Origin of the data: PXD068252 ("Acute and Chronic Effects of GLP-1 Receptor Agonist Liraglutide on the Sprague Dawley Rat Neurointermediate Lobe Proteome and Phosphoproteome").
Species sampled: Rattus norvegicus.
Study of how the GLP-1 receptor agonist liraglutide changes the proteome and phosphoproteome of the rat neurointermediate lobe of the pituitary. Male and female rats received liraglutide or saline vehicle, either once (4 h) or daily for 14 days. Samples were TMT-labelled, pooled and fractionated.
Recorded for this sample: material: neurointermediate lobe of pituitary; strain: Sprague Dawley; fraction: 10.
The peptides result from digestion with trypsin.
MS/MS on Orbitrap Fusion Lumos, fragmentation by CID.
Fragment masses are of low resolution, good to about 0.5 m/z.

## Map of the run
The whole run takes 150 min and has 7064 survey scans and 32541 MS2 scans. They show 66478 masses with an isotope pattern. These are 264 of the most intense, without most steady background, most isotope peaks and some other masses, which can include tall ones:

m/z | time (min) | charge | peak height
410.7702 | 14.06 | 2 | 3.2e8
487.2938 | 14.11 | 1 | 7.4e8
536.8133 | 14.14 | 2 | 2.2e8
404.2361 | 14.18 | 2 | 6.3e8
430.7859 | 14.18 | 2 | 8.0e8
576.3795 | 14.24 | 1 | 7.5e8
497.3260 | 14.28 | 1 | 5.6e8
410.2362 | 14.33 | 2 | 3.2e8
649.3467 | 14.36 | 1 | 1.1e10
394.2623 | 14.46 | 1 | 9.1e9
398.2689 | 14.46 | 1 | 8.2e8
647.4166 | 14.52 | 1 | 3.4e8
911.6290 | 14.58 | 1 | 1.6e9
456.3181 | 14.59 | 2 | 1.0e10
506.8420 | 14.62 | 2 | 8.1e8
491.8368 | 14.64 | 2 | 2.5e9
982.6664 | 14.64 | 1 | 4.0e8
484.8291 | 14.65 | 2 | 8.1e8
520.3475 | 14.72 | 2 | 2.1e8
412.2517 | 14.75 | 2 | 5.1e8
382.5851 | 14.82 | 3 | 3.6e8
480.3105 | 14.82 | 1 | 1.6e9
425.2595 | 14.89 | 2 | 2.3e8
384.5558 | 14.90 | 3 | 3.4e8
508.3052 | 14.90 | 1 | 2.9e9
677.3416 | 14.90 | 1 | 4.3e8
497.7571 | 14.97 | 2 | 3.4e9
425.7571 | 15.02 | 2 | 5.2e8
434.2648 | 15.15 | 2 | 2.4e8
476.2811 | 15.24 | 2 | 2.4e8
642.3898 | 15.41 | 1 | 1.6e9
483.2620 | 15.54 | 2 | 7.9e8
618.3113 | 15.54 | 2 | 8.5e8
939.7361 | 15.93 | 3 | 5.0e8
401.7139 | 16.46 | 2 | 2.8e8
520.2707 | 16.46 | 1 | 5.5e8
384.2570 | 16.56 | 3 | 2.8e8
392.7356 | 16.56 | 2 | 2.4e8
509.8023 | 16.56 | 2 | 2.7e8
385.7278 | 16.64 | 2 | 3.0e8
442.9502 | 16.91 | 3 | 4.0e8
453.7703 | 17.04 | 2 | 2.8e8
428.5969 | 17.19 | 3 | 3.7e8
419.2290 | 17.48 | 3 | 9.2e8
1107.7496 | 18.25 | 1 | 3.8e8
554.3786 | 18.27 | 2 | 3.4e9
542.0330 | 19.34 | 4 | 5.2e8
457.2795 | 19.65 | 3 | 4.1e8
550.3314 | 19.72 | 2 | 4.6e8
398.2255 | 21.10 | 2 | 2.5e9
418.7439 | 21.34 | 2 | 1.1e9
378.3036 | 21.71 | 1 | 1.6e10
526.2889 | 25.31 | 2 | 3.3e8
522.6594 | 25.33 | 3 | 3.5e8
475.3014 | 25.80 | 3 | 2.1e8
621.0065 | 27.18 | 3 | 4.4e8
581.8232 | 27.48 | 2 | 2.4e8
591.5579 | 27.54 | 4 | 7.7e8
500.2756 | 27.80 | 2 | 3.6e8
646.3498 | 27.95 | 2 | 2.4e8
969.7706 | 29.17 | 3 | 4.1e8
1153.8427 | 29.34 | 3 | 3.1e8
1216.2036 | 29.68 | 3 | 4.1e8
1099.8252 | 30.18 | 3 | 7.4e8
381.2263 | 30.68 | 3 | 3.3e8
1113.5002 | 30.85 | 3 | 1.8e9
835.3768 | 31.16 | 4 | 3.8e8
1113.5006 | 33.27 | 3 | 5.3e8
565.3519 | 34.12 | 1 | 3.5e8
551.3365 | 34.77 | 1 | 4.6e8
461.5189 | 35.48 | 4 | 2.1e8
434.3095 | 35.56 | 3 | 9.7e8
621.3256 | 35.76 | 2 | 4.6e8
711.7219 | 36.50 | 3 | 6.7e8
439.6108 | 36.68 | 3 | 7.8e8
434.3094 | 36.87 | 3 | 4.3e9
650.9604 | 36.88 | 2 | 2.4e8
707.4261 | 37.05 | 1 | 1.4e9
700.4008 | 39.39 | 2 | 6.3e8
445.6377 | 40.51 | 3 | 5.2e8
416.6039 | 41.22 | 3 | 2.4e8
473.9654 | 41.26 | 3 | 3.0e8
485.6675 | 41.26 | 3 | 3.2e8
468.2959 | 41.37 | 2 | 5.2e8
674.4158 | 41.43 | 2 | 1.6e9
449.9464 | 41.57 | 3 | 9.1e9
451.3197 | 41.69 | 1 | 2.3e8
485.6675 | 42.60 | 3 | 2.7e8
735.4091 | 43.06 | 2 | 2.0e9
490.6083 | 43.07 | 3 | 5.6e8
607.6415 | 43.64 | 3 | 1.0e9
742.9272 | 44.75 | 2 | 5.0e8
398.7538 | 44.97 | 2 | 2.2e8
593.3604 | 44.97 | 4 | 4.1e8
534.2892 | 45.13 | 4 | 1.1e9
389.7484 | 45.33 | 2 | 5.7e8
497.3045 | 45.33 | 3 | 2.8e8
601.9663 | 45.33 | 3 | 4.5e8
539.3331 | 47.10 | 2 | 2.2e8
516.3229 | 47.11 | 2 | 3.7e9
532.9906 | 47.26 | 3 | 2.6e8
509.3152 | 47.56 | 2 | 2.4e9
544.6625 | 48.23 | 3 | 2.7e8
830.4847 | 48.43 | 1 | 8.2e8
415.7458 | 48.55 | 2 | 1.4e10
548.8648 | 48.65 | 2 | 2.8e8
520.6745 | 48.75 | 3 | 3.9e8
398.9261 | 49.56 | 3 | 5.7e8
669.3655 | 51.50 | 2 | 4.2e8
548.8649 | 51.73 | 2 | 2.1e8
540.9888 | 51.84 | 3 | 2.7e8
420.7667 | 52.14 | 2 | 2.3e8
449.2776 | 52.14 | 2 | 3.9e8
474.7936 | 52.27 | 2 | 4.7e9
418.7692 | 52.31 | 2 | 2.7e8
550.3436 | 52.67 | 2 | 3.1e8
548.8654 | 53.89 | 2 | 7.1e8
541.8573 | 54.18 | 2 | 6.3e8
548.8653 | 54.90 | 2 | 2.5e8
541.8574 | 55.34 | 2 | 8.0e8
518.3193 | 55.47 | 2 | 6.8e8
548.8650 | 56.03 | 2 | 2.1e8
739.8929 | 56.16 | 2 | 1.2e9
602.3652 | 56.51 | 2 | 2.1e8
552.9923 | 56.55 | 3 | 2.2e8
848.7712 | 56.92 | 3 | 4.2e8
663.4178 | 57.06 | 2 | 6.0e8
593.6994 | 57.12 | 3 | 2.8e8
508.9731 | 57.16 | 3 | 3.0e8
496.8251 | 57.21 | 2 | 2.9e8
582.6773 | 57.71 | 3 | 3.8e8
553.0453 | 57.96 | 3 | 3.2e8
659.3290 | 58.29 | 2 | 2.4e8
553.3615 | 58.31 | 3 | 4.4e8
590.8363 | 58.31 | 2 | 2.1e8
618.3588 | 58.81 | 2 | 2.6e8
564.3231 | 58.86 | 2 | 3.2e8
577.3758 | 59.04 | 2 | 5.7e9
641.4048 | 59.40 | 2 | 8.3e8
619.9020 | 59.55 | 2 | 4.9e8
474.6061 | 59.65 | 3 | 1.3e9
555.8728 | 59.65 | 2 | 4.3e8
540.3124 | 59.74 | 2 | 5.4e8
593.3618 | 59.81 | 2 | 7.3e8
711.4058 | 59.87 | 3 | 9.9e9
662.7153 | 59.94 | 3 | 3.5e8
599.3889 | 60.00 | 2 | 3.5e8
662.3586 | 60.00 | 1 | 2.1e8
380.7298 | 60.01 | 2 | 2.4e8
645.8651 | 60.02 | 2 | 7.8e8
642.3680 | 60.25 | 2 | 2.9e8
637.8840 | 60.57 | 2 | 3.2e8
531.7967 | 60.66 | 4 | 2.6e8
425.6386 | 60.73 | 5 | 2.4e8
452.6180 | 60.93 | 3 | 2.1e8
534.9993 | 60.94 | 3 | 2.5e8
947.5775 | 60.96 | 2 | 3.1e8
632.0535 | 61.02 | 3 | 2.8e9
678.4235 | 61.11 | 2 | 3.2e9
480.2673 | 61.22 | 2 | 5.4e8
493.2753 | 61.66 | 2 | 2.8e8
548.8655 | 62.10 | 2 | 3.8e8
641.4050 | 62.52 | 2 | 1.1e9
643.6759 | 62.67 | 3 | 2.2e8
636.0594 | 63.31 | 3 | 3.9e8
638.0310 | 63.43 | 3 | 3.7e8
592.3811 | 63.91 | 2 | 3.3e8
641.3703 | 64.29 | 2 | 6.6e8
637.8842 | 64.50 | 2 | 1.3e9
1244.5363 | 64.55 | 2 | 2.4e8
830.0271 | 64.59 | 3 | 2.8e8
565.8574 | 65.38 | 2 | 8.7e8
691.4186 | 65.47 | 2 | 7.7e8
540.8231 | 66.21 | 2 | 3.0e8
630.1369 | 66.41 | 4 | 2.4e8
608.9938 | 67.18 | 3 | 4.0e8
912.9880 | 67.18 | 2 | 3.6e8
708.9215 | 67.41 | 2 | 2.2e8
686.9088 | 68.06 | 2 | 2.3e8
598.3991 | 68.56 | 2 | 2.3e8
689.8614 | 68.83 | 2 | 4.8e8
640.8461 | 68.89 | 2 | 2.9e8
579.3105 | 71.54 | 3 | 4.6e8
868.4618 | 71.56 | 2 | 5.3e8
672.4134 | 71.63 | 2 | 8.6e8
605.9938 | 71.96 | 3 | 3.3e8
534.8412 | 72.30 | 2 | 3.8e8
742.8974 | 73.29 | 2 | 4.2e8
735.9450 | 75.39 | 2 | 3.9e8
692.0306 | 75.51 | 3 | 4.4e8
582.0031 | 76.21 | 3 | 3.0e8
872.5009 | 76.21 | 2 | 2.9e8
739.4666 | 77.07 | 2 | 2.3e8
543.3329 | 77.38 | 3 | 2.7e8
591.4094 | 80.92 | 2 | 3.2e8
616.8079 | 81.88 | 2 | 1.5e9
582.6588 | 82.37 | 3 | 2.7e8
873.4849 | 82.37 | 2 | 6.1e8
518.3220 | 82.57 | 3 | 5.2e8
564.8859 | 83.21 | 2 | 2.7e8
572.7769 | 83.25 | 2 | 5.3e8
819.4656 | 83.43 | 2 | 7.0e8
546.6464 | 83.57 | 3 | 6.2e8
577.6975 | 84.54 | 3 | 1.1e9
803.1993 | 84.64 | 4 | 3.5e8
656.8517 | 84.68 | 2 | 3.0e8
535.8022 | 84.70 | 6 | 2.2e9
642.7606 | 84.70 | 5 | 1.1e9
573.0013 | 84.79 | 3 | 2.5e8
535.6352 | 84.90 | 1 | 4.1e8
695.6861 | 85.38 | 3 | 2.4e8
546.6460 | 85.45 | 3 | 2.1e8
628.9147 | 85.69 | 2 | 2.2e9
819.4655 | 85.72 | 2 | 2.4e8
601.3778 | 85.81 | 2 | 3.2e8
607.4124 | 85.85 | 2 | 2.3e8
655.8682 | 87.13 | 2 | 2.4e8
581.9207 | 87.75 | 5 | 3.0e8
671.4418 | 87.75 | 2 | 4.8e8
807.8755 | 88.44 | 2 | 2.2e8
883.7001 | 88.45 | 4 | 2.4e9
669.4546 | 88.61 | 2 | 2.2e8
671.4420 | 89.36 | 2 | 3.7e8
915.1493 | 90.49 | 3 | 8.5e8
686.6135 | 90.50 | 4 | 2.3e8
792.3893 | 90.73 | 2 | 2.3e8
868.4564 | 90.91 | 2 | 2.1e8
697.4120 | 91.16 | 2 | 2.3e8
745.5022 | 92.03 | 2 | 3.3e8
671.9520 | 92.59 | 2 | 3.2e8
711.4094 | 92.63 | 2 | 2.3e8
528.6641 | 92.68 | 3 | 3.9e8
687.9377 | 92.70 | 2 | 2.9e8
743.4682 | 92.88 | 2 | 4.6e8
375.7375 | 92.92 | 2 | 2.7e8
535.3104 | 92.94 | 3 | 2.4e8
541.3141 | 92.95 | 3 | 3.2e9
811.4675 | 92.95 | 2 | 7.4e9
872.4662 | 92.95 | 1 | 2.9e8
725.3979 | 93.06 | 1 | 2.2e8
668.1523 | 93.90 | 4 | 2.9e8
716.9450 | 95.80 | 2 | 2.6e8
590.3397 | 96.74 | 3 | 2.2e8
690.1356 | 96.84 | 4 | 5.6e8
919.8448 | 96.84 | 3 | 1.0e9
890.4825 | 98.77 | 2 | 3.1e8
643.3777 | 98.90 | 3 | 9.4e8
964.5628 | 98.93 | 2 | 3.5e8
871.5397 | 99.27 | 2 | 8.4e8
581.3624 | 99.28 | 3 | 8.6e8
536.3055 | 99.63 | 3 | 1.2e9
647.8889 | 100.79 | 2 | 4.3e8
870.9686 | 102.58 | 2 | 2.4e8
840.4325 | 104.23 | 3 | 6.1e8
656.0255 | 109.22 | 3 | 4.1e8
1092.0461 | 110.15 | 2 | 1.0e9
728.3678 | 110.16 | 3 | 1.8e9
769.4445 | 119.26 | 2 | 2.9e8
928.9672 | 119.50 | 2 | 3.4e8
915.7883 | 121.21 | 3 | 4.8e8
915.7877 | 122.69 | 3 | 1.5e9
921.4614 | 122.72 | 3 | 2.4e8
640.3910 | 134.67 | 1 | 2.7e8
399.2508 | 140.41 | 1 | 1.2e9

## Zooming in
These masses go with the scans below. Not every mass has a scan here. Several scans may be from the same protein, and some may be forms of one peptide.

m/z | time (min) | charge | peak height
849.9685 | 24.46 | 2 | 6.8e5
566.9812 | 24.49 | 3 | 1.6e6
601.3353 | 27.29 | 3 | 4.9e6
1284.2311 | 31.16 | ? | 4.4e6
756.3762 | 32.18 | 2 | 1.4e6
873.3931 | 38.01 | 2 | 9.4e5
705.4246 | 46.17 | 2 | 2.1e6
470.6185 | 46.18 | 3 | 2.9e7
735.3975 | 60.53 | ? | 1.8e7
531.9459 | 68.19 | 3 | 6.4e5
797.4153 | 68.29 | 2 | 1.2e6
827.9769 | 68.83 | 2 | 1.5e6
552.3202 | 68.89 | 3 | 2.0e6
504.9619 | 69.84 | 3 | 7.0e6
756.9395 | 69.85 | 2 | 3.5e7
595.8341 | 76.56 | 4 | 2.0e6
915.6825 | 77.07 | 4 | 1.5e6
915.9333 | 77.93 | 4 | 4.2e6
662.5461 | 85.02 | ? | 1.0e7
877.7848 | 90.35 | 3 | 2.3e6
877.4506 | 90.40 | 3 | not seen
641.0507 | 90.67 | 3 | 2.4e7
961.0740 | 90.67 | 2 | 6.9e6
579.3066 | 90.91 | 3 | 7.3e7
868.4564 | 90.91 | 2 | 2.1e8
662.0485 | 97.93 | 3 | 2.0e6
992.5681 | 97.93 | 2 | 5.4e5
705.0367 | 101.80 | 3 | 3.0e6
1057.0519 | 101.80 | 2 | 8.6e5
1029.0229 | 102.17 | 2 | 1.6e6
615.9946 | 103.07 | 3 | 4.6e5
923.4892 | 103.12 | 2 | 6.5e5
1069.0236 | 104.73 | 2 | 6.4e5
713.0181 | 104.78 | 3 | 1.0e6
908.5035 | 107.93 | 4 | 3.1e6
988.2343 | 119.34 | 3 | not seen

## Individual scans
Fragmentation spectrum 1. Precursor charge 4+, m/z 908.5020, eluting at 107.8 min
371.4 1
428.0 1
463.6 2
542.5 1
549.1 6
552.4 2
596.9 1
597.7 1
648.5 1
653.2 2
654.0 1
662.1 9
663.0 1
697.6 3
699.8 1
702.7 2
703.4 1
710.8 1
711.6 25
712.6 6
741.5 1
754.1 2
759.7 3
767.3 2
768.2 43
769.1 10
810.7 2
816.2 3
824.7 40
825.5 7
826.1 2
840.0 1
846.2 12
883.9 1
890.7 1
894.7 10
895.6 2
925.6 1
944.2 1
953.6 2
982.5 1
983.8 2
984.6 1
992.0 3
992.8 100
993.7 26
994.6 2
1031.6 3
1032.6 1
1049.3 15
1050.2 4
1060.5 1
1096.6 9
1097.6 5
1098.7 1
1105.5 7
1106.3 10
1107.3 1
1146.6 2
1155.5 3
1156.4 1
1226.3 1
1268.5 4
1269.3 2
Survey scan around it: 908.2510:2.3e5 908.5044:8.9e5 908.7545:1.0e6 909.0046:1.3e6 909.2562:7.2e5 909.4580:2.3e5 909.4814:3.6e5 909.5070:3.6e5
Peaks accounted for: [(549.1, "b8^2+"), (662.1, "b10^2+ or y17^3+"), (711.6, "b11^2+"), (768.2, "b12^2+"), (810.7, "y13^2+"), (824.7, "b13^2+"), (846.2, "y14^2+ or y22^3+"), (894.7, "y15^2+"), (992.8, "y17^2+"), (1031.6, "y8"), (1032.6, "y8 iso1"), (1049.3, "y18^2+"), (1096.6, "b8"), (1097.6, "b8 iso1"), (1105.5, "y19^2+"), (1155.5, "y20^2+"), (1268.5, "y22^2+")]
Candidate sequences:
1. (+304.21)-HIADLAGNPEVILPVPAFNVIN(+0.98)GGSHAGNK(+304.21), probability 0.80
2. (+304.21)-HIADLAGNPEVILPVPAFNVINGGSHAGN(+0.98)K(+304.21), probability 0.15
The fragments leave the site open.
Source protein: Alpha-enolase (Eno1, P04764)

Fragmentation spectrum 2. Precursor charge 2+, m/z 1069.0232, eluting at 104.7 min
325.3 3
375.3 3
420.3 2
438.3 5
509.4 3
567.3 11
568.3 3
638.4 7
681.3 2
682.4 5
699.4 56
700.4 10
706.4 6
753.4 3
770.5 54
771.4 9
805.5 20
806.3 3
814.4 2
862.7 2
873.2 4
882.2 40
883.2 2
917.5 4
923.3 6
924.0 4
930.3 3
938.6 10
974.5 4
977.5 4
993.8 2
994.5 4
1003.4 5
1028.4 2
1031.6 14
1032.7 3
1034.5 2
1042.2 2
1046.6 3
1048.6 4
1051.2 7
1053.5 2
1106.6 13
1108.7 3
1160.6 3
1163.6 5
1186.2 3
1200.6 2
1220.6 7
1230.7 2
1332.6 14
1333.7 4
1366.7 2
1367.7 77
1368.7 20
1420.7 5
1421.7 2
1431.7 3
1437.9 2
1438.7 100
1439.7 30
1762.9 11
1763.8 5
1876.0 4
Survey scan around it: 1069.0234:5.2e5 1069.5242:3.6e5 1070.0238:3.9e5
Peaks accounted for: [(375.3, "y3"), (420.3, "b1"), (681.3, "y6-H2O"), (682.4, "y6-NH3"), (699.4, "y6"), (700.4, "y6 iso1"), (706.4, "b4"), (753.4, "y7-NH3"), (770.5, "y7"), (771.4, "y7 iso1"), (805.5, "b5"), (806.3, "b5 iso1"), (917.5, "y8"), (974.5, "y9"), (977.5, "b7"), (1031.6, "y10"), (1032.7, "y10 iso1"), (1106.6, "b8"), (1160.6, "y11"), (1163.6, "b9"), (1220.6, "b10"), (1332.6, "y13"), (1333.7, "y13 iso1"), (1367.7, "b11"), (1368.7, "b11 iso1"), (1420.7, "b12-H2O"), (1431.7, "y14"), (1438.7, "b12"), (1439.7, "b12 iso1"), (1762.9, "b15"), (1763.8, "b15 iso1"), (1876.0, "b16")]
Candidate sequences:
1. (+304.21)-DATNVGDEGGFAPNILEN, probability 0.99
Source protein: Alpha-enolase (Eno1, P04764) (or a close relative)

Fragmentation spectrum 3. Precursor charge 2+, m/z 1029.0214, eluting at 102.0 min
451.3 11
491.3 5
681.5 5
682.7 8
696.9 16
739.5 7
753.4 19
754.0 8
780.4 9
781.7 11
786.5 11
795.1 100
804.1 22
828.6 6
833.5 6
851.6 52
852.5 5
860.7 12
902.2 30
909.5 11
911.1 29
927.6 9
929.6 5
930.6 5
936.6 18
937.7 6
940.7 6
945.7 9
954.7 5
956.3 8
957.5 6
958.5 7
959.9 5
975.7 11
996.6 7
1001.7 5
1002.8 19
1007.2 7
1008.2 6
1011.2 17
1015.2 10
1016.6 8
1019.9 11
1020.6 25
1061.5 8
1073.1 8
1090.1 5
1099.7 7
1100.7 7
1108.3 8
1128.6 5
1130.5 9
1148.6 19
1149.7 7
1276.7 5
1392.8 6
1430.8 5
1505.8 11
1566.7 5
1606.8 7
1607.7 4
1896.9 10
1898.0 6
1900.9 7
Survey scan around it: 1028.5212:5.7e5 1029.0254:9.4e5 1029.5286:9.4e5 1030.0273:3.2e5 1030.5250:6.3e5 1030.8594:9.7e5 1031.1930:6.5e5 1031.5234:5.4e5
Peaks accounted for: [(451.3, "y4"), (696.9, "b9^2+"), (753.4, "b10^2+"), (795.1, "b11-H2O^2+"), (804.1, "b11^2+"), (833.5, "b4"), (851.6, "b12-H2O^2+"), (860.7, "b12^2+"), (909.5, "y8"), (911.1, "b13^2+"), (929.6, "b5-H2O"), (930.6, "b5-NH3"), (996.6, "y9"), (1019.9, "prec-H2O^2+"), (1061.5, "b6"), (1130.5, "b7-H2O"), (1148.6, "b7"), (1149.7, "b7 iso1"), (1392.8, "b9"), (1505.8, "b10"), (1606.8, "b11"), (1607.7, "b11 iso1")]
Candidate sequences:
1. (+304.21)-VHYENNSPFLTITSM, probability 0.99
Source protein: Dolichyl-diphosphooligosaccharide--protein glycosyltransferase subunit 1 (Rpn1, P07153)

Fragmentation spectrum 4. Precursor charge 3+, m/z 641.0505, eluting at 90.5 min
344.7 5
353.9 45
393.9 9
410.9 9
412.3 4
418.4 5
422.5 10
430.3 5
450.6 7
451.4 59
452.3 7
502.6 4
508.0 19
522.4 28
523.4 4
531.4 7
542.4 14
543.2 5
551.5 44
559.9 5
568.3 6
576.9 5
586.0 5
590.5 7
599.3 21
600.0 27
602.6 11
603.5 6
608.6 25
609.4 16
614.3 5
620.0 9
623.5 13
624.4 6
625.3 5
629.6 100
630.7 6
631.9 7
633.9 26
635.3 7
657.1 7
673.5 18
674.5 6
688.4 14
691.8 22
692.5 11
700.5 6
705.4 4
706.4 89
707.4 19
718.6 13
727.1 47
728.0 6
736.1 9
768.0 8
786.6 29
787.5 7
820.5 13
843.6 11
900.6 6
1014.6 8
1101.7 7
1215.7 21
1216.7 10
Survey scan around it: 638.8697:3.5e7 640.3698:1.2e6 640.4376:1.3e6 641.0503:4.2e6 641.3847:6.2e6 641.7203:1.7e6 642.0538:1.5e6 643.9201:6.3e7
Peaks accounted for: [(353.9, "y4^2+"), (393.9, "b5^2+"), (410.9, "y5^2+"), (418.4, "b1"), (422.5, "b6^2+"), (451.4, "y1"), (452.3, "y1 iso1"), (508.0, "b8^2+"), (522.4, "y2"), (523.4, "y2 iso1"), (531.4, "b2"), (542.4, "b9-H2O^2+"), (551.5, "b9^2+"), (568.3, "y9^2+"), (599.3, "b10-H2O^2+"), (608.6, "b10^2+"), (609.4, "y3"), (657.1, "b11^2+"), (673.5, "b4"), (674.5, "b4 iso1"), (688.4, "y4-H2O"), (700.5, "b12^2+"), (706.4, "y4"), (707.4, "y4 iso1"), (727.1, "b13-H2O^2+"), (736.1, "b13^2+"), (786.6, "b5"), (787.5, "b5 iso1"), (820.5, "y5"), (843.6, "b6"), (900.6, "b7"), (1014.6, "b8"), (1101.7, "b9"), (1215.7, "b10"), (1216.7, "b10 iso1")]
Candidate sequences:
1. (+304.21)-LLAALGGNSNPSAK(+304.21), probability 0.99
Source protein: Large ribosomal subunit protein P2 (Rplp2, P02401)

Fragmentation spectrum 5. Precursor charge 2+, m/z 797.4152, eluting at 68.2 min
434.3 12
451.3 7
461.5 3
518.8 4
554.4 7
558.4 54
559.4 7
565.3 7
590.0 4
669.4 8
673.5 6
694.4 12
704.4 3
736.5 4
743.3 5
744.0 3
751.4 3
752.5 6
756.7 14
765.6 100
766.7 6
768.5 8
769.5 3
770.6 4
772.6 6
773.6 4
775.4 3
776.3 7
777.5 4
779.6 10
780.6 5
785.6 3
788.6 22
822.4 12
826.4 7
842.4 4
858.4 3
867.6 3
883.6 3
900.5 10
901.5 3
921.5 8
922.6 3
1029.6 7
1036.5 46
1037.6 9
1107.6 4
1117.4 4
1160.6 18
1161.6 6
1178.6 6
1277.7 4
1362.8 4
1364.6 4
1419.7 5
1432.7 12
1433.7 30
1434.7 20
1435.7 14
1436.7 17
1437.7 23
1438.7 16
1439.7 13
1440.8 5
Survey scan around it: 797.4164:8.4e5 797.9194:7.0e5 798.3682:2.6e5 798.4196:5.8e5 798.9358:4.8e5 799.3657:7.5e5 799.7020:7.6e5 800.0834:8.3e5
Peaks accounted for: [(434.3, "b1"), (558.4, "y6"), (559.4, "y6 iso1"), (565.3, "b2"), (673.5, "y7"), (694.4, "b3"), (772.6, "y8"), (788.6, "prec-H2O^2+"), (822.4, "b4"), (883.6, "y9-NH3"), (900.5, "y9"), (901.5, "y9 iso1"), (921.5, "b5"), (922.6, "b5 iso1"), (1029.6, "y10"), (1036.5, "b6"), (1037.6, "b6 iso1"), (1107.6, "b7"), (1160.6, "y11"), (1178.6, "b8"), (1277.7, "b9"), (1419.7, "b11")]
Candidate sequences:
1. (+304.21)-EMEQVDAAVAAR, probability 0.99
Source protein: Small G protein signaling modulator 2 (Sgsm2, A0A0U1RS33)

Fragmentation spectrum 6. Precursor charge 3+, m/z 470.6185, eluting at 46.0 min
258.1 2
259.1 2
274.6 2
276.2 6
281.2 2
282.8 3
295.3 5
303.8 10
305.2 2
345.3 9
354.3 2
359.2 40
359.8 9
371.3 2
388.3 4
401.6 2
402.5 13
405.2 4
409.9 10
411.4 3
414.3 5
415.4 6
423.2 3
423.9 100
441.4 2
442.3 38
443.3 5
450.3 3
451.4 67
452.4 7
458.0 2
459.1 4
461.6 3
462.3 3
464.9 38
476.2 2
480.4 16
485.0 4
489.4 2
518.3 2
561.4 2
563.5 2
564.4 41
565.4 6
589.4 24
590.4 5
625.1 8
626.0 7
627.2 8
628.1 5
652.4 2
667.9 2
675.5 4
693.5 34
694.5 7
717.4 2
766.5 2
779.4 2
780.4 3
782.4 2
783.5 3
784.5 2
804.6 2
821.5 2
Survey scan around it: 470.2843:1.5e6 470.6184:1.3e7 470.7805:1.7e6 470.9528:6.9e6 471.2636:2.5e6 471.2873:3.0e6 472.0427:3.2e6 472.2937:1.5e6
Peaks accounted for: [(359.2, "b4^2+"), (402.5, "y5-H2O^2+"), (411.4, "y5^2+"), (423.9, "b5^2+"), (451.4, "y1"), (464.9, "prec-H2O^3+"), (480.4, "b6^2+"), (564.4, "y2"), (565.4, "y2 iso1"), (589.4, "b2"), (590.4, "b2 iso1"), (675.5, "y3-H2O"), (693.5, "y3"), (694.5, "y3 iso1"), (717.4, "b4"), (821.5, "y5")]
Candidate sequences:
1. (+304.21)-FHGAELK(+304.21), probability 0.98
Source protein: Cyclic nucleotide-gated channel alpha-3 (Cnga3, Q9ER33)

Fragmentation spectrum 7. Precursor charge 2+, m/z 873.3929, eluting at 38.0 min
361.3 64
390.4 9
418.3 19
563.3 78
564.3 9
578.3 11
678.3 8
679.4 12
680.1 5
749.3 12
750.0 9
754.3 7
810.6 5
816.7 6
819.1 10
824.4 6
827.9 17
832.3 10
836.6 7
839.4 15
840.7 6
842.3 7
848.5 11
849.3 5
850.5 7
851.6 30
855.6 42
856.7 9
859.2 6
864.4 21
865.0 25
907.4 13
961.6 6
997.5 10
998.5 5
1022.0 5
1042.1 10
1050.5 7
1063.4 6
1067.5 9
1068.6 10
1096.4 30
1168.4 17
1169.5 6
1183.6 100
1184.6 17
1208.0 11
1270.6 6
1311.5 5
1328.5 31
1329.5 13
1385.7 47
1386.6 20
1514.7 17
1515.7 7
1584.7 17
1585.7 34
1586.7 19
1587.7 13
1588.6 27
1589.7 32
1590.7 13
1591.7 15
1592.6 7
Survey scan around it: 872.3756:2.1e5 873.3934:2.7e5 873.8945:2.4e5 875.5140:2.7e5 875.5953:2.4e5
Peaks accounted for: [(361.3, "y3"), (390.4, "a1"), (418.3, "b1"), (563.3, "y5"), (564.3, "y5 iso1"), (578.3, "b2"), (678.3, "y6"), (679.4, "b3"), (749.3, "y7"), (839.4, "b4"), (850.5, "y8"), (864.4, "prec-H2O^2+"), (907.4, "y9"), (997.5, "b6"), (998.5, "b6 iso1"), (1050.5, "b7-H2O"), (1067.5, "y10"), (1068.6, "b7"), (1168.4, "y11"), (1169.5, "y11 iso1"), (1183.6, "b8"), (1184.6, "b8 iso1"), (1270.6, "b9"), (1311.5, "y12-NH3"), (1328.5, "y12"), (1329.5, "y12 iso1"), (1385.7, "b10"), (1386.6, "b10 iso1"), (1514.7, "b11"), (1515.7, "b11 iso1")]
Candidate sequences:
1. (+304.21)-LC(+57.02)TC(+57.02)GTADSDEGR, probability 0.99
Source protein: Proton myo-inositol cotransporter (Slc2a13, Q921A2)

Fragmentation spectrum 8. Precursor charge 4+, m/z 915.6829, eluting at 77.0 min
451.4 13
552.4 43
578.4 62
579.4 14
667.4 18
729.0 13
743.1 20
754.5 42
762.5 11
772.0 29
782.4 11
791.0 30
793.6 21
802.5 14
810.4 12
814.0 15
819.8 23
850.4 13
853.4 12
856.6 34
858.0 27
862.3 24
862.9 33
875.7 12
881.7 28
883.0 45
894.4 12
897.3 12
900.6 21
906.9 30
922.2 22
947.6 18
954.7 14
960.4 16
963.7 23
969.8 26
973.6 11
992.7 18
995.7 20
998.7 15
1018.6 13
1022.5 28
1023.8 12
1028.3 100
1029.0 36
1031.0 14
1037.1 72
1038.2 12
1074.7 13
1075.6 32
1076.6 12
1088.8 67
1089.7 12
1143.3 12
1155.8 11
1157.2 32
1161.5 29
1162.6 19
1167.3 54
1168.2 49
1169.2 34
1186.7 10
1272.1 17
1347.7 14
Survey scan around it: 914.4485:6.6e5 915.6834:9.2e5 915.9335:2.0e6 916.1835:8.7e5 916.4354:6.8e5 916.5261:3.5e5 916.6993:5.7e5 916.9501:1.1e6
Peaks accounted for: [(451.4, "y1"), (552.4, "y2"), (578.4, "b3"), (579.4, "b3 iso1"), (667.4, "y3"), (729.0, "b10^2+"), (743.1, "y11^2+"), (754.5, "y4"), (772.0, "b18^3+"), (782.4, "b5"), (791.0, "b19^3+"), (793.6, "b11^2+"), (858.0, "b12^2+"), (881.7, "b22^3+"), (900.6, "y5-NH3 or y14-H2O^2+"), (922.2, "b14^2+"), (960.4, "y23^3+"), (969.8, "b24^3+"), (973.6, "y16^2+"), (995.7, "b15^2+"), (1018.6, "y6"), (1028.3, "y25^3+"), (1037.1, "b26^3+"), (1075.6, "y7"), (1076.6, "y7 iso1"), (1088.8, "b17^2+"), (1157.2, "b18^2+"), (1167.3, "y19^2+"), (1186.7, "y8-NH3"), (1347.7, "y10")]
Candidate sequences:
1. (+304.21)-SAN(+0.98)GFPYREEEEGAFGEHGSQGTYSDTK(+304.21), probability 0.95
Source protein: Microtubule-associated protein 2 (Map2, P15146)

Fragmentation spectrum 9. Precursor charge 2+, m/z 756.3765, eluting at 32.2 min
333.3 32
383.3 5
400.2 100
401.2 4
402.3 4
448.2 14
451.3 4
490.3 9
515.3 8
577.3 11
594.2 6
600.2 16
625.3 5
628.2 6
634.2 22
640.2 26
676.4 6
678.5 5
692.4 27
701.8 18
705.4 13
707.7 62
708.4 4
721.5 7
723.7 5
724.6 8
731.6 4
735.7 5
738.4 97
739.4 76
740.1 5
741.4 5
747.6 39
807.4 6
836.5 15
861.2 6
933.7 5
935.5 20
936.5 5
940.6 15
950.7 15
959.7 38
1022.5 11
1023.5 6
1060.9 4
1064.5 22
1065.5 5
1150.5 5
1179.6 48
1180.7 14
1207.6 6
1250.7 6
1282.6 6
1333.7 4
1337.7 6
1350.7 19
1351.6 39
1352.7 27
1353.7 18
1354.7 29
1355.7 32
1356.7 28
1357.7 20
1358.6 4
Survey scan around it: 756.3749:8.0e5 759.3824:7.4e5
Peaks accounted for: [(333.3, "y3"), (448.2, "y4"), (490.3, "b2"), (577.3, "y5 or b3"), (676.4, "y6"), (705.4, "b4"), (747.6, "prec-H2O^2+"), (807.4, "y7"), (836.5, "b5"), (935.5, "y8 or b6"), (1022.5, "y9"), (1023.5, "y9 iso1"), (1064.5, "b7"), (1065.5, "b7 iso1"), (1150.5, "y10"), (1179.6, "b8"), (1180.7, "b8 iso1"), (1250.7, "b9"), (1337.7, "b10")]
Candidate sequences:
1. (+304.21)-GQSQMVEDASR, probability 0.99
Source protein: 1-aminocyclopropane-1-carboxylate synthase-like (Accs, F1LXH1)

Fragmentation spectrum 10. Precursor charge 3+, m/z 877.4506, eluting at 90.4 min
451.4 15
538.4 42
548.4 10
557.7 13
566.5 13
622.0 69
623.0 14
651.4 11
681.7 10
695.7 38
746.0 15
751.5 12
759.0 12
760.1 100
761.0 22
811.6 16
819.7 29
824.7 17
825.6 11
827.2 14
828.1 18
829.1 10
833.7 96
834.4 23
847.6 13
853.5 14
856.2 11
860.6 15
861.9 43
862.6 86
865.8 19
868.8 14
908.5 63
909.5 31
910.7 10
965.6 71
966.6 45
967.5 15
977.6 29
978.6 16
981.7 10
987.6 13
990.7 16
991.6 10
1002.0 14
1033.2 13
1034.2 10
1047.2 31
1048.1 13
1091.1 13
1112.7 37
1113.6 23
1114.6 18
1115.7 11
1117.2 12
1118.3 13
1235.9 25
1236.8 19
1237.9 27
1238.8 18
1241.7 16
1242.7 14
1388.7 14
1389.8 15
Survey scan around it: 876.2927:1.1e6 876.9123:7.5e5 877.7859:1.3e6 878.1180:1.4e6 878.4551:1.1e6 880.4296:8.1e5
Peaks accounted for: [(451.4, "y1"), (538.4, "y2"), (557.7, "b7^2+"), (622.0, "b8^2+"), (651.4, "y3"), (695.7, "b9^2+"), (759.0, "y10^2+"), (760.1, "b10^2+"), (811.6, "y4"), (833.7, "b11^2+"), (861.9, "b12^2+"), (908.5, "y5"), (909.5, "y5 iso1"), (965.6, "y6"), (966.6, "y6 iso1"), (977.6, "b6"), (978.6, "b6 iso1"), (990.7, "b14^2+"), (1047.2, "b15^2+"), (1112.7, "y7"), (1113.6, "y7 iso1"), (1241.7, "y8"), (1388.7, "y9"), (1389.8, "b9")]
Candidate sequences:
1. (+304.21)-C(+57.02)VGLQDHQFEFGPC(+57.02)ISK(+304.21), probability 0.99
Source protein: Reversion-inducing-cysteine-rich protein with kazal motifs (Reck, A0A8I5ZRL0)

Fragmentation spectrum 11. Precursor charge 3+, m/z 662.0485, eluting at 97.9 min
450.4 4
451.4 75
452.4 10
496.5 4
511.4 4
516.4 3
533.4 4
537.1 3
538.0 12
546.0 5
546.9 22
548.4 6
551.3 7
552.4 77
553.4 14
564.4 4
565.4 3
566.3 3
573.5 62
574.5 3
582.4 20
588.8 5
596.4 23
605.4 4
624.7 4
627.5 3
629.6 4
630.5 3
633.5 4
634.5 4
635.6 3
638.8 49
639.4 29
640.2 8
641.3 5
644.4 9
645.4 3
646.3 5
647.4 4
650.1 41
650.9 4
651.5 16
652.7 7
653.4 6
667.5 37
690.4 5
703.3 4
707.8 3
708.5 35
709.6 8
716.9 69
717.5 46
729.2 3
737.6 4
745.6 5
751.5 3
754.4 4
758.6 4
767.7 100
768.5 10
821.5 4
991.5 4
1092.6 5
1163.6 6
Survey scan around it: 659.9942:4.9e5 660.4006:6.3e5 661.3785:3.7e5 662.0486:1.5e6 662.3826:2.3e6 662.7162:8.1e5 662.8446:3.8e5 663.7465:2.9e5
Peaks accounted for: [(451.4, "y1"), (452.4, "y1 iso1"), (538.0, "b7-H2O^2+"), (546.9, "b7^2+"), (552.4, "y2"), (553.4, "y2 iso1"), (573.5, "b8-H2O^2+"), (582.4, "b8^2+"), (633.5, "y3-H2O"), (638.8, "b9^2+"), (651.5, "y3"), (667.5, "b10^2+"), (708.5, "y4"), (709.6, "y4 iso1"), (716.9, "b11^2+"), (767.7, "b12^2+"), (821.5, "y5"), (991.5, "b6"), (1092.6, "b7"), (1163.6, "b8")]
Candidate sequences:
1. (+304.21)-MTPEDLTAIGVTK(+304.21), probability 0.99
Source protein: Caskin-1 (Caskin1, Q8VHK2)

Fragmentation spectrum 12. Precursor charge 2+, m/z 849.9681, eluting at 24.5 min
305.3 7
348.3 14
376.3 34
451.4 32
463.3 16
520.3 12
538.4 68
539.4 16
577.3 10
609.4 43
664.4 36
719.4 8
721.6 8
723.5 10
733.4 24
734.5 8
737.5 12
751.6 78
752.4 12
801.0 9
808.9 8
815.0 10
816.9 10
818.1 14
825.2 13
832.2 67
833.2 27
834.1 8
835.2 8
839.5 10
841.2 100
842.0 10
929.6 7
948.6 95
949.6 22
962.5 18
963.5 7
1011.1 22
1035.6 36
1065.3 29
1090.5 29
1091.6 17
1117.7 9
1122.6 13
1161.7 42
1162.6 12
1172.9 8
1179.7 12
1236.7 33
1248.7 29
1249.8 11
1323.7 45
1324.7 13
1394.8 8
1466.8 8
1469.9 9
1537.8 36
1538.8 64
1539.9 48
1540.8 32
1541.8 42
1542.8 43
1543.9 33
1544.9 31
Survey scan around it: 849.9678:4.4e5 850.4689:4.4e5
Peaks accounted for: [(348.3, "a1"), (376.3, "b1"), (451.4, "y1"), (463.3, "b2"), (520.3, "b3"), (538.4, "y2"), (539.4, "y2 iso1"), (577.3, "b4"), (609.4, "y3"), (664.4, "b5"), (719.4, "y4-H2O"), (723.5, "a6"), (733.4, "b6-H2O"), (734.5, "b6-H2O iso1"), (737.5, "y4"), (751.6, "b6"), (752.4, "b6 iso1"), (841.2, "prec-H2O^2+"), (948.6, "y6"), (949.6, "y6 iso1"), (962.5, "b8"), (963.5, "b8 iso1"), (1035.6, "y7"), (1090.5, "b9"), (1091.6, "b9 iso1"), (1122.6, "y8"), (1161.7, "b10"), (1162.6, "b10 iso1"), (1179.7, "y9"), (1236.7, "y10"), (1248.7, "b11"), (1249.8, "b11 iso1"), (1323.7, "y11"), (1324.7, "y11 iso1")]
Candidate sequences:
1. (+304.21)-ASGGSSPNQASK(+304.21), probability 0.99
Source protein: Synapsin-3 (Syn3, O70441)

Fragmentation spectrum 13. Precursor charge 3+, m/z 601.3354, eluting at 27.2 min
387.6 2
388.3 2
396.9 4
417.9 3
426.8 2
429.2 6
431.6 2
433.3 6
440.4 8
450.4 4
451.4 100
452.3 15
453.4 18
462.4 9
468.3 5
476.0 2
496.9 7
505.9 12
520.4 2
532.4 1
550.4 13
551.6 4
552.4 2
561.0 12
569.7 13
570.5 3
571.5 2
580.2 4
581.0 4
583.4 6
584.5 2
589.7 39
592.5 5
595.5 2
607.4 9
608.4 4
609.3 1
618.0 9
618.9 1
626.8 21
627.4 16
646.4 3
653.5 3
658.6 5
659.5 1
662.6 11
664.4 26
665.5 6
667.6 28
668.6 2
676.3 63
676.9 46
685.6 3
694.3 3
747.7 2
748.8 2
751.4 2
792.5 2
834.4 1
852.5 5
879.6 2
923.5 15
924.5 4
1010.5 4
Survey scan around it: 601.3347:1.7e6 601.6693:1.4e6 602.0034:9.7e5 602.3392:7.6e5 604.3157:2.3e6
Peaks accounted for: [(426.8, "b6^2+"), (440.4, "y6^2+"), (451.4, "y1"), (452.3, "y1 iso1"), (453.4, "b7-H2O^2+"), (462.4, "b7^2+"), (505.9, "b8^2+"), (520.4, "b2"), (550.4, "y2"), (561.0, "b9-H2O^2+"), (569.7, "b9^2+"), (607.4, "y3 or b3"), (618.0, "b11-H2O^2+"), (626.8, "b11^2+"), (646.4, "y4-H2O"), (664.4, "y4"), (665.5, "y4 iso1"), (667.6, "b12-H2O^2+"), (676.3, "b12^2+"), (685.6, "y12^2+"), (694.3, "b4"), (751.4, "b5"), (852.5, "b6"), (879.6, "y6"), (923.5, "b7"), (924.5, "b7 iso1"), (1010.5, "b8")]
Candidate sequences:
1. (+304.21)-QSSSGTASQGGVK(+304.21), probability 0.99
Source protein: Negative elongation factor E (Nelfe, A0A8J8XR86)

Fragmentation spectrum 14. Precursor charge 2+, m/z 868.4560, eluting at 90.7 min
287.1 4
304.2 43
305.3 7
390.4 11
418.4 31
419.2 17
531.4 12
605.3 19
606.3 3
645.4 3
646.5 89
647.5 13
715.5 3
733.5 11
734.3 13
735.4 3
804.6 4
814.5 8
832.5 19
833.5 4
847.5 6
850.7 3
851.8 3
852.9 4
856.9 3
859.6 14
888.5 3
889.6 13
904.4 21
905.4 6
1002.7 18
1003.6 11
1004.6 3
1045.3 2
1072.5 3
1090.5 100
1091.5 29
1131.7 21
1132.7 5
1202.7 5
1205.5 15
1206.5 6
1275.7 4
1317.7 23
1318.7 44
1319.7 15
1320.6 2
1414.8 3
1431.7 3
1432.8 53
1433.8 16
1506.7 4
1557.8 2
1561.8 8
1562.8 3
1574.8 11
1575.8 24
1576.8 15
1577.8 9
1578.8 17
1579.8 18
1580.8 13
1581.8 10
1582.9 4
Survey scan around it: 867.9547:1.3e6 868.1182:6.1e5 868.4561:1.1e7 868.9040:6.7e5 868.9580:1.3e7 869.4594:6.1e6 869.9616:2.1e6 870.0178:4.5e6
Peaks accounted for: [(287.1, "y2-NH3"), (304.2, "y2"), (390.4, "a1"), (418.4, "b1"), (419.2, "y3"), (531.4, "b2"), (605.3, "y5"), (606.3, "y5 iso1"), (646.5, "b3"), (647.5, "b3 iso1"), (715.5, "b4-H2O"), (733.5, "b4"), (734.3, "y6"), (735.4, "y6 iso1"), (804.6, "a5"), (814.5, "b5-H2O"), (832.5, "b5"), (833.5, "b5 iso1"), (847.5, "y7"), (859.6, "prec-H2O^2+"), (889.6, "b6"), (904.4, "y8"), (905.4, "y8 iso1"), (1002.7, "b7"), (1072.5, "y10-H2O"), (1090.5, "y10"), (1091.5, "y10 iso1"), (1131.7, "b8"), (1132.7, "b8 iso1"), (1202.7, "b9"), (1205.5, "y11"), (1206.5, "y11 iso1"), (1317.7, "b10"), (1318.7, "y12"), (1319.7, "y12 iso1"), (1414.8, "b11-H2O"), (1432.8, "b11"), (1433.8, "b11 iso1"), (1561.8, "b12"), (1562.8, "b12 iso1")]
Candidate sequences:
1. (+304.21)-ILDSVGIEADDER, probability 0.99
Source protein: Large ribosomal subunit protein P2 (Rplp2, P02401)

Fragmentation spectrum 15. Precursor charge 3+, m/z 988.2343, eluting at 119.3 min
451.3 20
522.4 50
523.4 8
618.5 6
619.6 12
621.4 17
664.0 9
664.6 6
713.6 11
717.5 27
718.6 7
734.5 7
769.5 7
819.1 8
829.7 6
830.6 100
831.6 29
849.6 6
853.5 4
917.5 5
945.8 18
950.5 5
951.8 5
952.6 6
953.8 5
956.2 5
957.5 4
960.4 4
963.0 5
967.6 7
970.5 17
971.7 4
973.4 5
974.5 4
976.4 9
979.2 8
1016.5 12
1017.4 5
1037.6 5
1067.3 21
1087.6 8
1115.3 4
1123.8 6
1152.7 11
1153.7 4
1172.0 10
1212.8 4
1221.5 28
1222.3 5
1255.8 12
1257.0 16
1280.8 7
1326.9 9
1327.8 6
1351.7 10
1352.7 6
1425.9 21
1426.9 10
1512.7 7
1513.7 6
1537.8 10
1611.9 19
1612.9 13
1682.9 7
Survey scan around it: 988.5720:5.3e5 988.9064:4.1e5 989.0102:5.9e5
Peaks accounted for: [(451.3, "y1"), (522.4, "y2"), (523.4, "y2 iso1"), (618.5, "b3"), (621.4, "y3"), (664.0, "b10^2+"), (713.6, "b11^2+"), (717.5, "b4"), (718.6, "b4 iso1"), (734.5, "y4"), (769.5, "y12^2+"), (819.1, "y13^2+"), (830.6, "b5"), (831.6, "b5 iso1"), (849.6, "y5"), (950.5, "y6"), (952.6, "y16-H2O^2+"), (1037.6, "y7"), (1067.3, "y18^2+"), (1123.8, "y19^2+"), (1152.7, "y8"), (1153.7, "y8 iso1"), (1172.0, "b20^2+"), (1221.5, "b21^2+"), (1255.8, "b9"), (1257.0, "b22^2+"), (1280.8, "y9"), (1326.9, "b10"), (1327.8, "b10 iso1"), (1351.7, "y10"), (1352.7, "y10 iso1"), (1425.9, "b11"), (1426.9, "b11 iso1"), (1537.8, "y12"), (1611.9, "b13"), (1612.9, "b13 iso1"), (1682.9, "b14")]
Candidate sequences:
1. (+304.21)-SLLVIPNTLAVN(+0.98)AAQDSTDLVAK(+304.21), probability 0.90
Source protein: T-complex protein 1 subunit alpha (Tcp1, P28480)

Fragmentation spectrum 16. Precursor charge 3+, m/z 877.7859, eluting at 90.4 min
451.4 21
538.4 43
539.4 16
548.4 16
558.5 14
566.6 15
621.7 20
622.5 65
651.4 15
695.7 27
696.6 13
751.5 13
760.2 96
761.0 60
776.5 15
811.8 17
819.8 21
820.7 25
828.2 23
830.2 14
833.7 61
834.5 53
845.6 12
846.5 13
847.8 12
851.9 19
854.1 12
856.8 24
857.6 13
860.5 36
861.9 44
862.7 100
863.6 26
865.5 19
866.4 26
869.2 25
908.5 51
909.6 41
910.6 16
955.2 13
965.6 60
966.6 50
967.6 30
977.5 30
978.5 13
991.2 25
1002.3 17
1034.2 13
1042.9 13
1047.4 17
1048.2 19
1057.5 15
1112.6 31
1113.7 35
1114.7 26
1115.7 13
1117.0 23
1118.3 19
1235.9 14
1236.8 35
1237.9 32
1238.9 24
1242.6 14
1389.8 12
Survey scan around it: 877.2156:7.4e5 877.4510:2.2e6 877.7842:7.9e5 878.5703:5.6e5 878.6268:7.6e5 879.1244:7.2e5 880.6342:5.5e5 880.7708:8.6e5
Peaks accounted for: [(451.4, "y1"), (538.4, "y2"), (539.4, "y2 iso1"), (621.7, "b8^2+ or y8^2+"), (651.4, "y3"), (695.7, "b9^2+"), (760.2, "b10^2+"), (833.7, "b11^2+"), (861.9, "b12^2+"), (908.5, "y5"), (965.6, "y6"), (977.5, "b6"), (978.5, "b6 iso1"), (1034.2, "y15^2+"), (1112.6, "y7"), (1242.6, "b8"), (1389.8, "b9")]
Candidate sequences:
1. (+304.21)-C(+57.02)VGLQDHQFEFGPC(+57.02)ISK(+304.21) with an M+1 precursor, probability 0.99
Source protein: Reversion-inducing-cysteine-rich protein with kazal motifs (Reck, A0A8I5ZRL0)

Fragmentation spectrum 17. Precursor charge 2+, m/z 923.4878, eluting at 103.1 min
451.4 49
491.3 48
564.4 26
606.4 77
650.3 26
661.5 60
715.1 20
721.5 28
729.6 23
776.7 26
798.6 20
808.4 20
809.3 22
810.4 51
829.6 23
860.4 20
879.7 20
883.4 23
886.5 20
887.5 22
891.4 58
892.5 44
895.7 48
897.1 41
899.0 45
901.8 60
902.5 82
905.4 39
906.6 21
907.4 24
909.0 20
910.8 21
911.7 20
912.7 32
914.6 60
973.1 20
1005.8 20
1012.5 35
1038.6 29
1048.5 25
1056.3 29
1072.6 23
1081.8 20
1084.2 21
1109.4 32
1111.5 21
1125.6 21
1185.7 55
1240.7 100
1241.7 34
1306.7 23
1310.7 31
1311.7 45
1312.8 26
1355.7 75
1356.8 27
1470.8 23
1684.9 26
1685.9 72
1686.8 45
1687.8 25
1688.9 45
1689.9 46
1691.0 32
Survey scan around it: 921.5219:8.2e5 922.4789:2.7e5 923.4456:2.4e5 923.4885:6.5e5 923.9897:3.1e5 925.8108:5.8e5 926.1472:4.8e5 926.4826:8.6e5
Peaks accounted for: [(491.3, "b2"), (606.4, "b3"), (650.3, "y6"), (721.5, "y7"), (808.4, "b5"), (891.4, "y9"), (914.6, "prec-H2O^2+"), (1012.5, "b7"), (1038.6, "y10"), (1125.6, "b8"), (1240.7, "y12"), (1241.7, "y12 iso1"), (1306.7, "b11-H2O"), (1355.7, "y13"), (1356.8, "y13 iso1"), (1470.8, "y14")]
Candidate sequences:
1. (+304.21)-AN(+0.98)DTTFGLAAGVFTR, probability 0.99
Source protein: 4-trimethylaminobutyraldehyde dehydrogenase (Aldh9a1, A0A0G2JSI1)

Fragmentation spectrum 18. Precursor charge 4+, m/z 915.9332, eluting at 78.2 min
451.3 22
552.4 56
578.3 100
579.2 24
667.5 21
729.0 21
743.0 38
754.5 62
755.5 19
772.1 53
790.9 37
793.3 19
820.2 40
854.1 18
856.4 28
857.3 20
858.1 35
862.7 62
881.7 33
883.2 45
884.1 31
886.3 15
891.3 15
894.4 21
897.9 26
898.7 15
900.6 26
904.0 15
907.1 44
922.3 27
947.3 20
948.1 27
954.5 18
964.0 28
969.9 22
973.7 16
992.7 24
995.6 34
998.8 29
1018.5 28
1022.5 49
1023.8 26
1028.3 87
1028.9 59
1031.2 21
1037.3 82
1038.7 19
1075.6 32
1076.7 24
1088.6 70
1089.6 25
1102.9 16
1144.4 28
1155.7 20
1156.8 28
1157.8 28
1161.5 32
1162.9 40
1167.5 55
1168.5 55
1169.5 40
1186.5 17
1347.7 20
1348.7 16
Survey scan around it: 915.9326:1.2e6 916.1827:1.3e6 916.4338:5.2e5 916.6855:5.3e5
Peaks accounted for: [(451.3, "y1"), (552.4, "y2"), (578.3, "b3"), (579.2, "b3 iso1"), (667.5, "y3"), (729.0, "b10^2+"), (743.0, "y11^2+"), (754.5, "y4"), (755.5, "y4 iso1"), (772.1, "b18^3+"), (790.9, "b19^3+"), (858.1, "b12^2+"), (862.7, "b21^3+"), (881.7, "b22^3+"), (900.6, "y14-H2O^2+ or y5-NH3"), (973.7, "y16^2+"), (995.6, "b15^2+"), (1018.5, "y6"), (1028.3, "y25^3+"), (1075.6, "y7"), (1076.7, "y7 iso1"), (1088.6, "b17^2+"), (1102.9, "y18^2+"), (1347.7, "y10"), (1348.7, "y10 iso1")]
Candidate sequences:
1. (+304.21)-SAN(+0.98)GFPYREEEEGAFGEHGSQGTYSDTK(+304.21) with an M+1 precursor, probability 0.90
Source protein: Microtubule-associated protein 2 (Map2, P15146)

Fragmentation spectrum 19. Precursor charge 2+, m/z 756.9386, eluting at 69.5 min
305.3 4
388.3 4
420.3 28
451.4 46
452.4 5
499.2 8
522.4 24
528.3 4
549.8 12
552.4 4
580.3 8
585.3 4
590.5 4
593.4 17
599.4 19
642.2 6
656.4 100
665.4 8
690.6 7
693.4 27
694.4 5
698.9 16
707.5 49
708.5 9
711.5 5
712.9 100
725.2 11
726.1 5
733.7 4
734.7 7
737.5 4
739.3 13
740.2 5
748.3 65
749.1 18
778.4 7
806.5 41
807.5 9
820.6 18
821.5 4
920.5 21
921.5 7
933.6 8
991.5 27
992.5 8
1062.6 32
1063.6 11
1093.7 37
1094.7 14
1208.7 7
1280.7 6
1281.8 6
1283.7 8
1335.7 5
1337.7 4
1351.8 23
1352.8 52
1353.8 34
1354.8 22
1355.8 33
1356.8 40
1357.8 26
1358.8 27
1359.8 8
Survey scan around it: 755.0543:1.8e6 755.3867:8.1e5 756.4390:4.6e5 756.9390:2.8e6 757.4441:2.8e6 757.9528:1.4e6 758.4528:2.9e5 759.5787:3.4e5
Peaks accounted for: [(420.3, "b1"), (451.4, "y1"), (452.4, "y1 iso1"), (522.4, "y2"), (552.4, "a2"), (580.3, "b2"), (593.4, "y3"), (665.4, "a3"), (693.4, "b3"), (694.4, "b3 iso1"), (707.5, "y4"), (708.5, "y4 iso1"), (748.3, "prec-H2O^2+"), (778.4, "a4"), (806.5, "b4"), (807.5, "b4 iso1"), (820.6, "y5"), (821.5, "y5 iso1"), (920.5, "b5"), (921.5, "b5 iso1"), (933.6, "y6"), (991.5, "b6"), (992.5, "b6 iso1"), (1062.6, "b7"), (1063.6, "b7 iso1"), (1093.7, "y7"), (1094.7, "y7 iso1")]
Candidate sequences:
1. (+304.21)-DC(+57.02)LINAAK(+304.21), probability 0.99
Source protein: T-complex protein 1 subunit alpha (Tcp1, P28480)

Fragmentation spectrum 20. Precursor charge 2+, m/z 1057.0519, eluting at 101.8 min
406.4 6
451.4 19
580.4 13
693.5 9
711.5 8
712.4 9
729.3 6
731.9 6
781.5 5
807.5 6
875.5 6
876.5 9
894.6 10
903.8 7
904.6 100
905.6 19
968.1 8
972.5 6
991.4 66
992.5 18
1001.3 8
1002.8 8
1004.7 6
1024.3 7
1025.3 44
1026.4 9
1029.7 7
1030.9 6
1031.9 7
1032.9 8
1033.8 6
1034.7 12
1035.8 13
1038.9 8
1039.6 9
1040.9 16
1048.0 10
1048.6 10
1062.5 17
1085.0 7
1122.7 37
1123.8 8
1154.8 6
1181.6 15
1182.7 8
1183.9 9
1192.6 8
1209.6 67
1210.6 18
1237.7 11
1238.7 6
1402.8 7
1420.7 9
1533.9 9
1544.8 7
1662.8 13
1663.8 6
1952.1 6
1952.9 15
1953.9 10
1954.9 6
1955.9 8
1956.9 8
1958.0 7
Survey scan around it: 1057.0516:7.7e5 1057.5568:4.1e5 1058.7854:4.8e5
Peaks accounted for: [(406.4, "b1"), (451.4, "y1"), (580.4, "y2"), (693.5, "y3"), (729.3, "b3"), (807.5, "y4"), (876.5, "b4"), (904.6, "y5"), (905.6, "y5 iso1"), (991.4, "b5"), (992.5, "b5 iso1"), (1048.0, "prec-H2O^2+"), (1062.5, "b6"), (1122.7, "y7"), (1123.8, "y7 iso1"), (1181.6, "a7"), (1192.6, "b7-NH3"), (1209.6, "b7"), (1210.6, "b7 iso1"), (1237.7, "y8"), (1238.7, "y8 iso1"), (1402.8, "b9-H2O"), (1420.7, "b9"), (1533.9, "b10"), (1544.8, "y10"), (1662.8, "b11"), (1663.8, "b11 iso1")]
Candidate sequences:
1. (+304.21)-TYC(+57.02)FDAFPNIEK(+304.21), probability 0.99
Source protein: Alpha/beta hydrolase domain-containing protein 17A (Abhd17a, Q5XIJ5)

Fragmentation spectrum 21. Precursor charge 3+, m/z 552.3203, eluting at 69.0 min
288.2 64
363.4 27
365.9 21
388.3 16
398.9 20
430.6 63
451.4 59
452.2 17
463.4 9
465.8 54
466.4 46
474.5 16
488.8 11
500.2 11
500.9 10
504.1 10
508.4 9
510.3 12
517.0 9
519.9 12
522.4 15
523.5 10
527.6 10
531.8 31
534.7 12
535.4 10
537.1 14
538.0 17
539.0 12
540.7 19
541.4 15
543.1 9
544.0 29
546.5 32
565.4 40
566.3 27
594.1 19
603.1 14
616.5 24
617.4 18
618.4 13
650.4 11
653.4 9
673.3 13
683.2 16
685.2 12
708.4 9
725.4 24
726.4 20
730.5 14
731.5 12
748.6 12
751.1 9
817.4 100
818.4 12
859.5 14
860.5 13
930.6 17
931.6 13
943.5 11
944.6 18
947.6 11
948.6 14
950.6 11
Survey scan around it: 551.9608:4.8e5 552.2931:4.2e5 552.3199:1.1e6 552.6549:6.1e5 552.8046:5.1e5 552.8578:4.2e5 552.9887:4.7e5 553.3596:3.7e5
Peaks accounted for: [(363.4, "y3^2+"), (365.9, "b4^2+"), (398.9, "y4^2+"), (430.6, "b5^2+"), (451.4, "y1"), (452.2, "y1 iso1"), (463.4, "y5^2+"), (465.8, "b6^2+"), (519.9, "y6^2+"), (565.4, "y2"), (603.1, "b8^2+"), (708.4, "y3-NH3"), (725.4, "y3"), (730.5, "b4"), (859.5, "b5"), (930.6, "b6"), (931.6, "b6 iso1")]
Candidate sequences:
1. (+304.21)-ALQIEAC(+57.02)NK(+304.21), probability 0.99
Source protein: Reversion-inducing-cysteine-rich protein with kazal motifs (Reck, A0A8I5ZRL0)

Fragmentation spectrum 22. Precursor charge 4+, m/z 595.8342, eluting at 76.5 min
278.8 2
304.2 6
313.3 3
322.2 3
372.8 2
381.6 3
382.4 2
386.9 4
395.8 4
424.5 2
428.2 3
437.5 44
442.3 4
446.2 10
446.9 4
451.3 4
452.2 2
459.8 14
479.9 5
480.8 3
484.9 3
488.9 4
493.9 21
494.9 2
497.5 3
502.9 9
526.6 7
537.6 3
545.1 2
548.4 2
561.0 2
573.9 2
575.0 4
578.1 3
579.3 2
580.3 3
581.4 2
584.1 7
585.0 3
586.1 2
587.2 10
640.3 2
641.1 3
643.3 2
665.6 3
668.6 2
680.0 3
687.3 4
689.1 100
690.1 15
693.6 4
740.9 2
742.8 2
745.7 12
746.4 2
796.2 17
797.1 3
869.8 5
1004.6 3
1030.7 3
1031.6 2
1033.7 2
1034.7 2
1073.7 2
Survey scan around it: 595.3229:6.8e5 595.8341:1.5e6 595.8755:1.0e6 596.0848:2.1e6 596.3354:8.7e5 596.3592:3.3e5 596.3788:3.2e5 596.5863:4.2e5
Peaks accounted for: [(304.2, "y2"), (437.5, "b6-H2O^2+"), (442.3, "b1"), (446.2, "b6^2+"), (459.8, "y9^3+"), (493.9, "b7-H2O^2+"), (502.9, "b7^2+"), (643.3, "b4"), (665.6, "b10^2+"), (689.1, "y9^2+"), (745.7, "y10^2+"), (796.2, "y11^2+"), (1004.6, "b7")]
Candidate sequences:
1. (+304.21)-HGGSFTLPLDTVK(+304.21)DER, probability 0.99
Source protein: Microtubule-associated protein 2 (Map2, P15146)

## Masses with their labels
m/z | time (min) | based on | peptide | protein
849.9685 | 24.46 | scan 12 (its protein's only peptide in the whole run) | (+304.21)-ASGGSSPNQASK(+304.21) | Syn3 (rests on one peptide)
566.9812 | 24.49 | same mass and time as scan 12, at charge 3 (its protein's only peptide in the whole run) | (+304.21)-ASGGSSPNQASK(+304.21) | Syn3 (rests on one peptide)
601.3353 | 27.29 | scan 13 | (+304.21)-QSSSGTASQGGVK(+304.21) | Nelfe
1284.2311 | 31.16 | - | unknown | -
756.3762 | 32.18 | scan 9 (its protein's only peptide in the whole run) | (+304.21)-GQSQMVEDASR | Accs (rests on one peptide)
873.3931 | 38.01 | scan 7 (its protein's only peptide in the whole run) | (+304.21)-LC(+57.02)TC(+57.02)GTADSDEGR | Slc2a13 (rests on one peptide)
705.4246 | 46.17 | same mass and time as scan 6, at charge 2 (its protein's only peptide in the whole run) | (+304.21)-FHGAELK(+304.21) | Cnga3 (rests on one peptide)
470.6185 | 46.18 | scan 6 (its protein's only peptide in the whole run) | (+304.21)-FHGAELK(+304.21) | Cnga3 (rests on one peptide)
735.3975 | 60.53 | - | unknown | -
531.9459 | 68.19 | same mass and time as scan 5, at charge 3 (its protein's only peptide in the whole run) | (+304.21)-EMEQVDAAVAAR | Sgsm2 (rests on one peptide)
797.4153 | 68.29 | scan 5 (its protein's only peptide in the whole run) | (+304.21)-EMEQVDAAVAAR | Sgsm2 (rests on one peptide)
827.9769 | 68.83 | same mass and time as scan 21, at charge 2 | (+304.21)-ALQIEAC(+57.02)NK(+304.21) | Reck
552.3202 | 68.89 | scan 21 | (+304.21)-ALQIEAC(+57.02)NK(+304.21) | Reck
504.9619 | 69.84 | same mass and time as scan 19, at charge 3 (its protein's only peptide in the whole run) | (+304.21)-DC(+57.02)LINAAK(+304.21) | Tcp1 (rests on one peptide)
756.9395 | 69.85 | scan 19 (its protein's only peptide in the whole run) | (+304.21)-DC(+57.02)LINAAK(+304.21) | Tcp1 (rests on one peptide)
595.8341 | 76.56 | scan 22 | (+304.21)-HGGSFTLPLDTVK(+304.21)DER | Map2
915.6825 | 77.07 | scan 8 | (+304.21)-SAN(+0.98)GFPYREEEEGAFGEHGSQGTYSDTK(+304.21) | Map2
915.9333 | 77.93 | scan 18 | (+304.21)-SAN(+0.98)GFPYREEEEGAFGEHGSQGTYSDTK(+304.21) with an M+1 precursor | Map2
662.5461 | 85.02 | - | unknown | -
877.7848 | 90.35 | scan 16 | (+304.21)-C(+57.02)VGLQDHQFEFGPC(+57.02)ISK(+304.21) with an M+1 precursor | Reck
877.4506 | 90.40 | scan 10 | (+304.21)-C(+57.02)VGLQDHQFEFGPC(+57.02)ISK(+304.21) | Reck
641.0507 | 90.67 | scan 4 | (+304.21)-LLAALGGNSNPSAK(+304.21) | Rplp2
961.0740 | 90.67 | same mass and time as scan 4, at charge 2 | (+304.21)-LLAALGGNSNPSAK(+304.21) | Rplp2
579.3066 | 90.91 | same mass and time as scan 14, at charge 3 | (+304.21)-ILDSVGIEADDER | Rplp2
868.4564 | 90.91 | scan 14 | (+304.21)-ILDSVGIEADDER | Rplp2
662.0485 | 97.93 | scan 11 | (+304.21)-MTPEDLTAIGVTK(+304.21) | Caskin1
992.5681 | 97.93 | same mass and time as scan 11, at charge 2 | (+304.21)-MTPEDLTAIGVTK(+304.21) | Caskin1
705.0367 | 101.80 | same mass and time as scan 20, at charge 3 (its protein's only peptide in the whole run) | (+304.21)-TYC(+57.02)FDAFPNIEK(+304.21) | Abhd17a (rests on one peptide)
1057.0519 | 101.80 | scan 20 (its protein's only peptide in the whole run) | (+304.21)-TYC(+57.02)FDAFPNIEK(+304.21) | Abhd17a (rests on one peptide)
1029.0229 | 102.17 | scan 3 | (+304.21)-VHYENNSPFLTITSM | Rpn1
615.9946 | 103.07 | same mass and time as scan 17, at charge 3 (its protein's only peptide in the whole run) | (+304.21)-AN(+0.98)DTTFGLAAGVFTR | Aldh9a1 (rests on one peptide)
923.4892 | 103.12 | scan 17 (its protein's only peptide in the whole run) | (+304.21)-AN(+0.98)DTTFGLAAGVFTR | Aldh9a1 (rests on one peptide)
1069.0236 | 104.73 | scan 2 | (+304.21)-DATNVGDEGGFAPNILEN | Eno1 (or a close relative)
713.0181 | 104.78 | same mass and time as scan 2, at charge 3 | (+304.21)-DATNVGDEGGFAPNILEN | Eno1 (or a close relative)
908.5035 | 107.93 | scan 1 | (+304.21)-HIADLAGNPEVILPVPAFNVIN(+0.98)GGSHAGNK(+304.21) (site uncertain) | Eno1
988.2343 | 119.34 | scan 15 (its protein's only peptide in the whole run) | (+304.21)-SLLVIPNTLAVN(+0.98)AAQDSTDLVAK(+304.21) | Tcp1 (rests on one peptide)

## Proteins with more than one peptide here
- Scans 1 and 2: 2 peptides of Alpha-enolase (Eno1, P04764). These scans cover residues 133-162 and 203-220 of its 434 residues. 1 of the peptides could also come from a close relative.
- Scans 4 and 14: 2 peptides of Large ribosomal subunit protein P2 (Rplp2, P02401). These scans cover residues 8-21 and 26-38 of its 115 residues.
- Scans 8, 18 and 22: 2 peptides of Microtubule-associated protein 2 (Map2, P15146). These scans cover residues 44-71 and 318-333 of its 1861 residues.
- Scans 10, 16 and 21: 2 peptides of Reversion-inducing-cysteine-rich protein with kazal motifs (Reck, A0A8I5ZRL0). These scans cover residues 685-701 and 923-931 of its 999 residues.
- Scans 15 and 19: 2 peptides of T-complex protein 1 subunit alpha (Tcp1, P28480). These scans cover residues 146-153 and 444-466 of its 556 residues.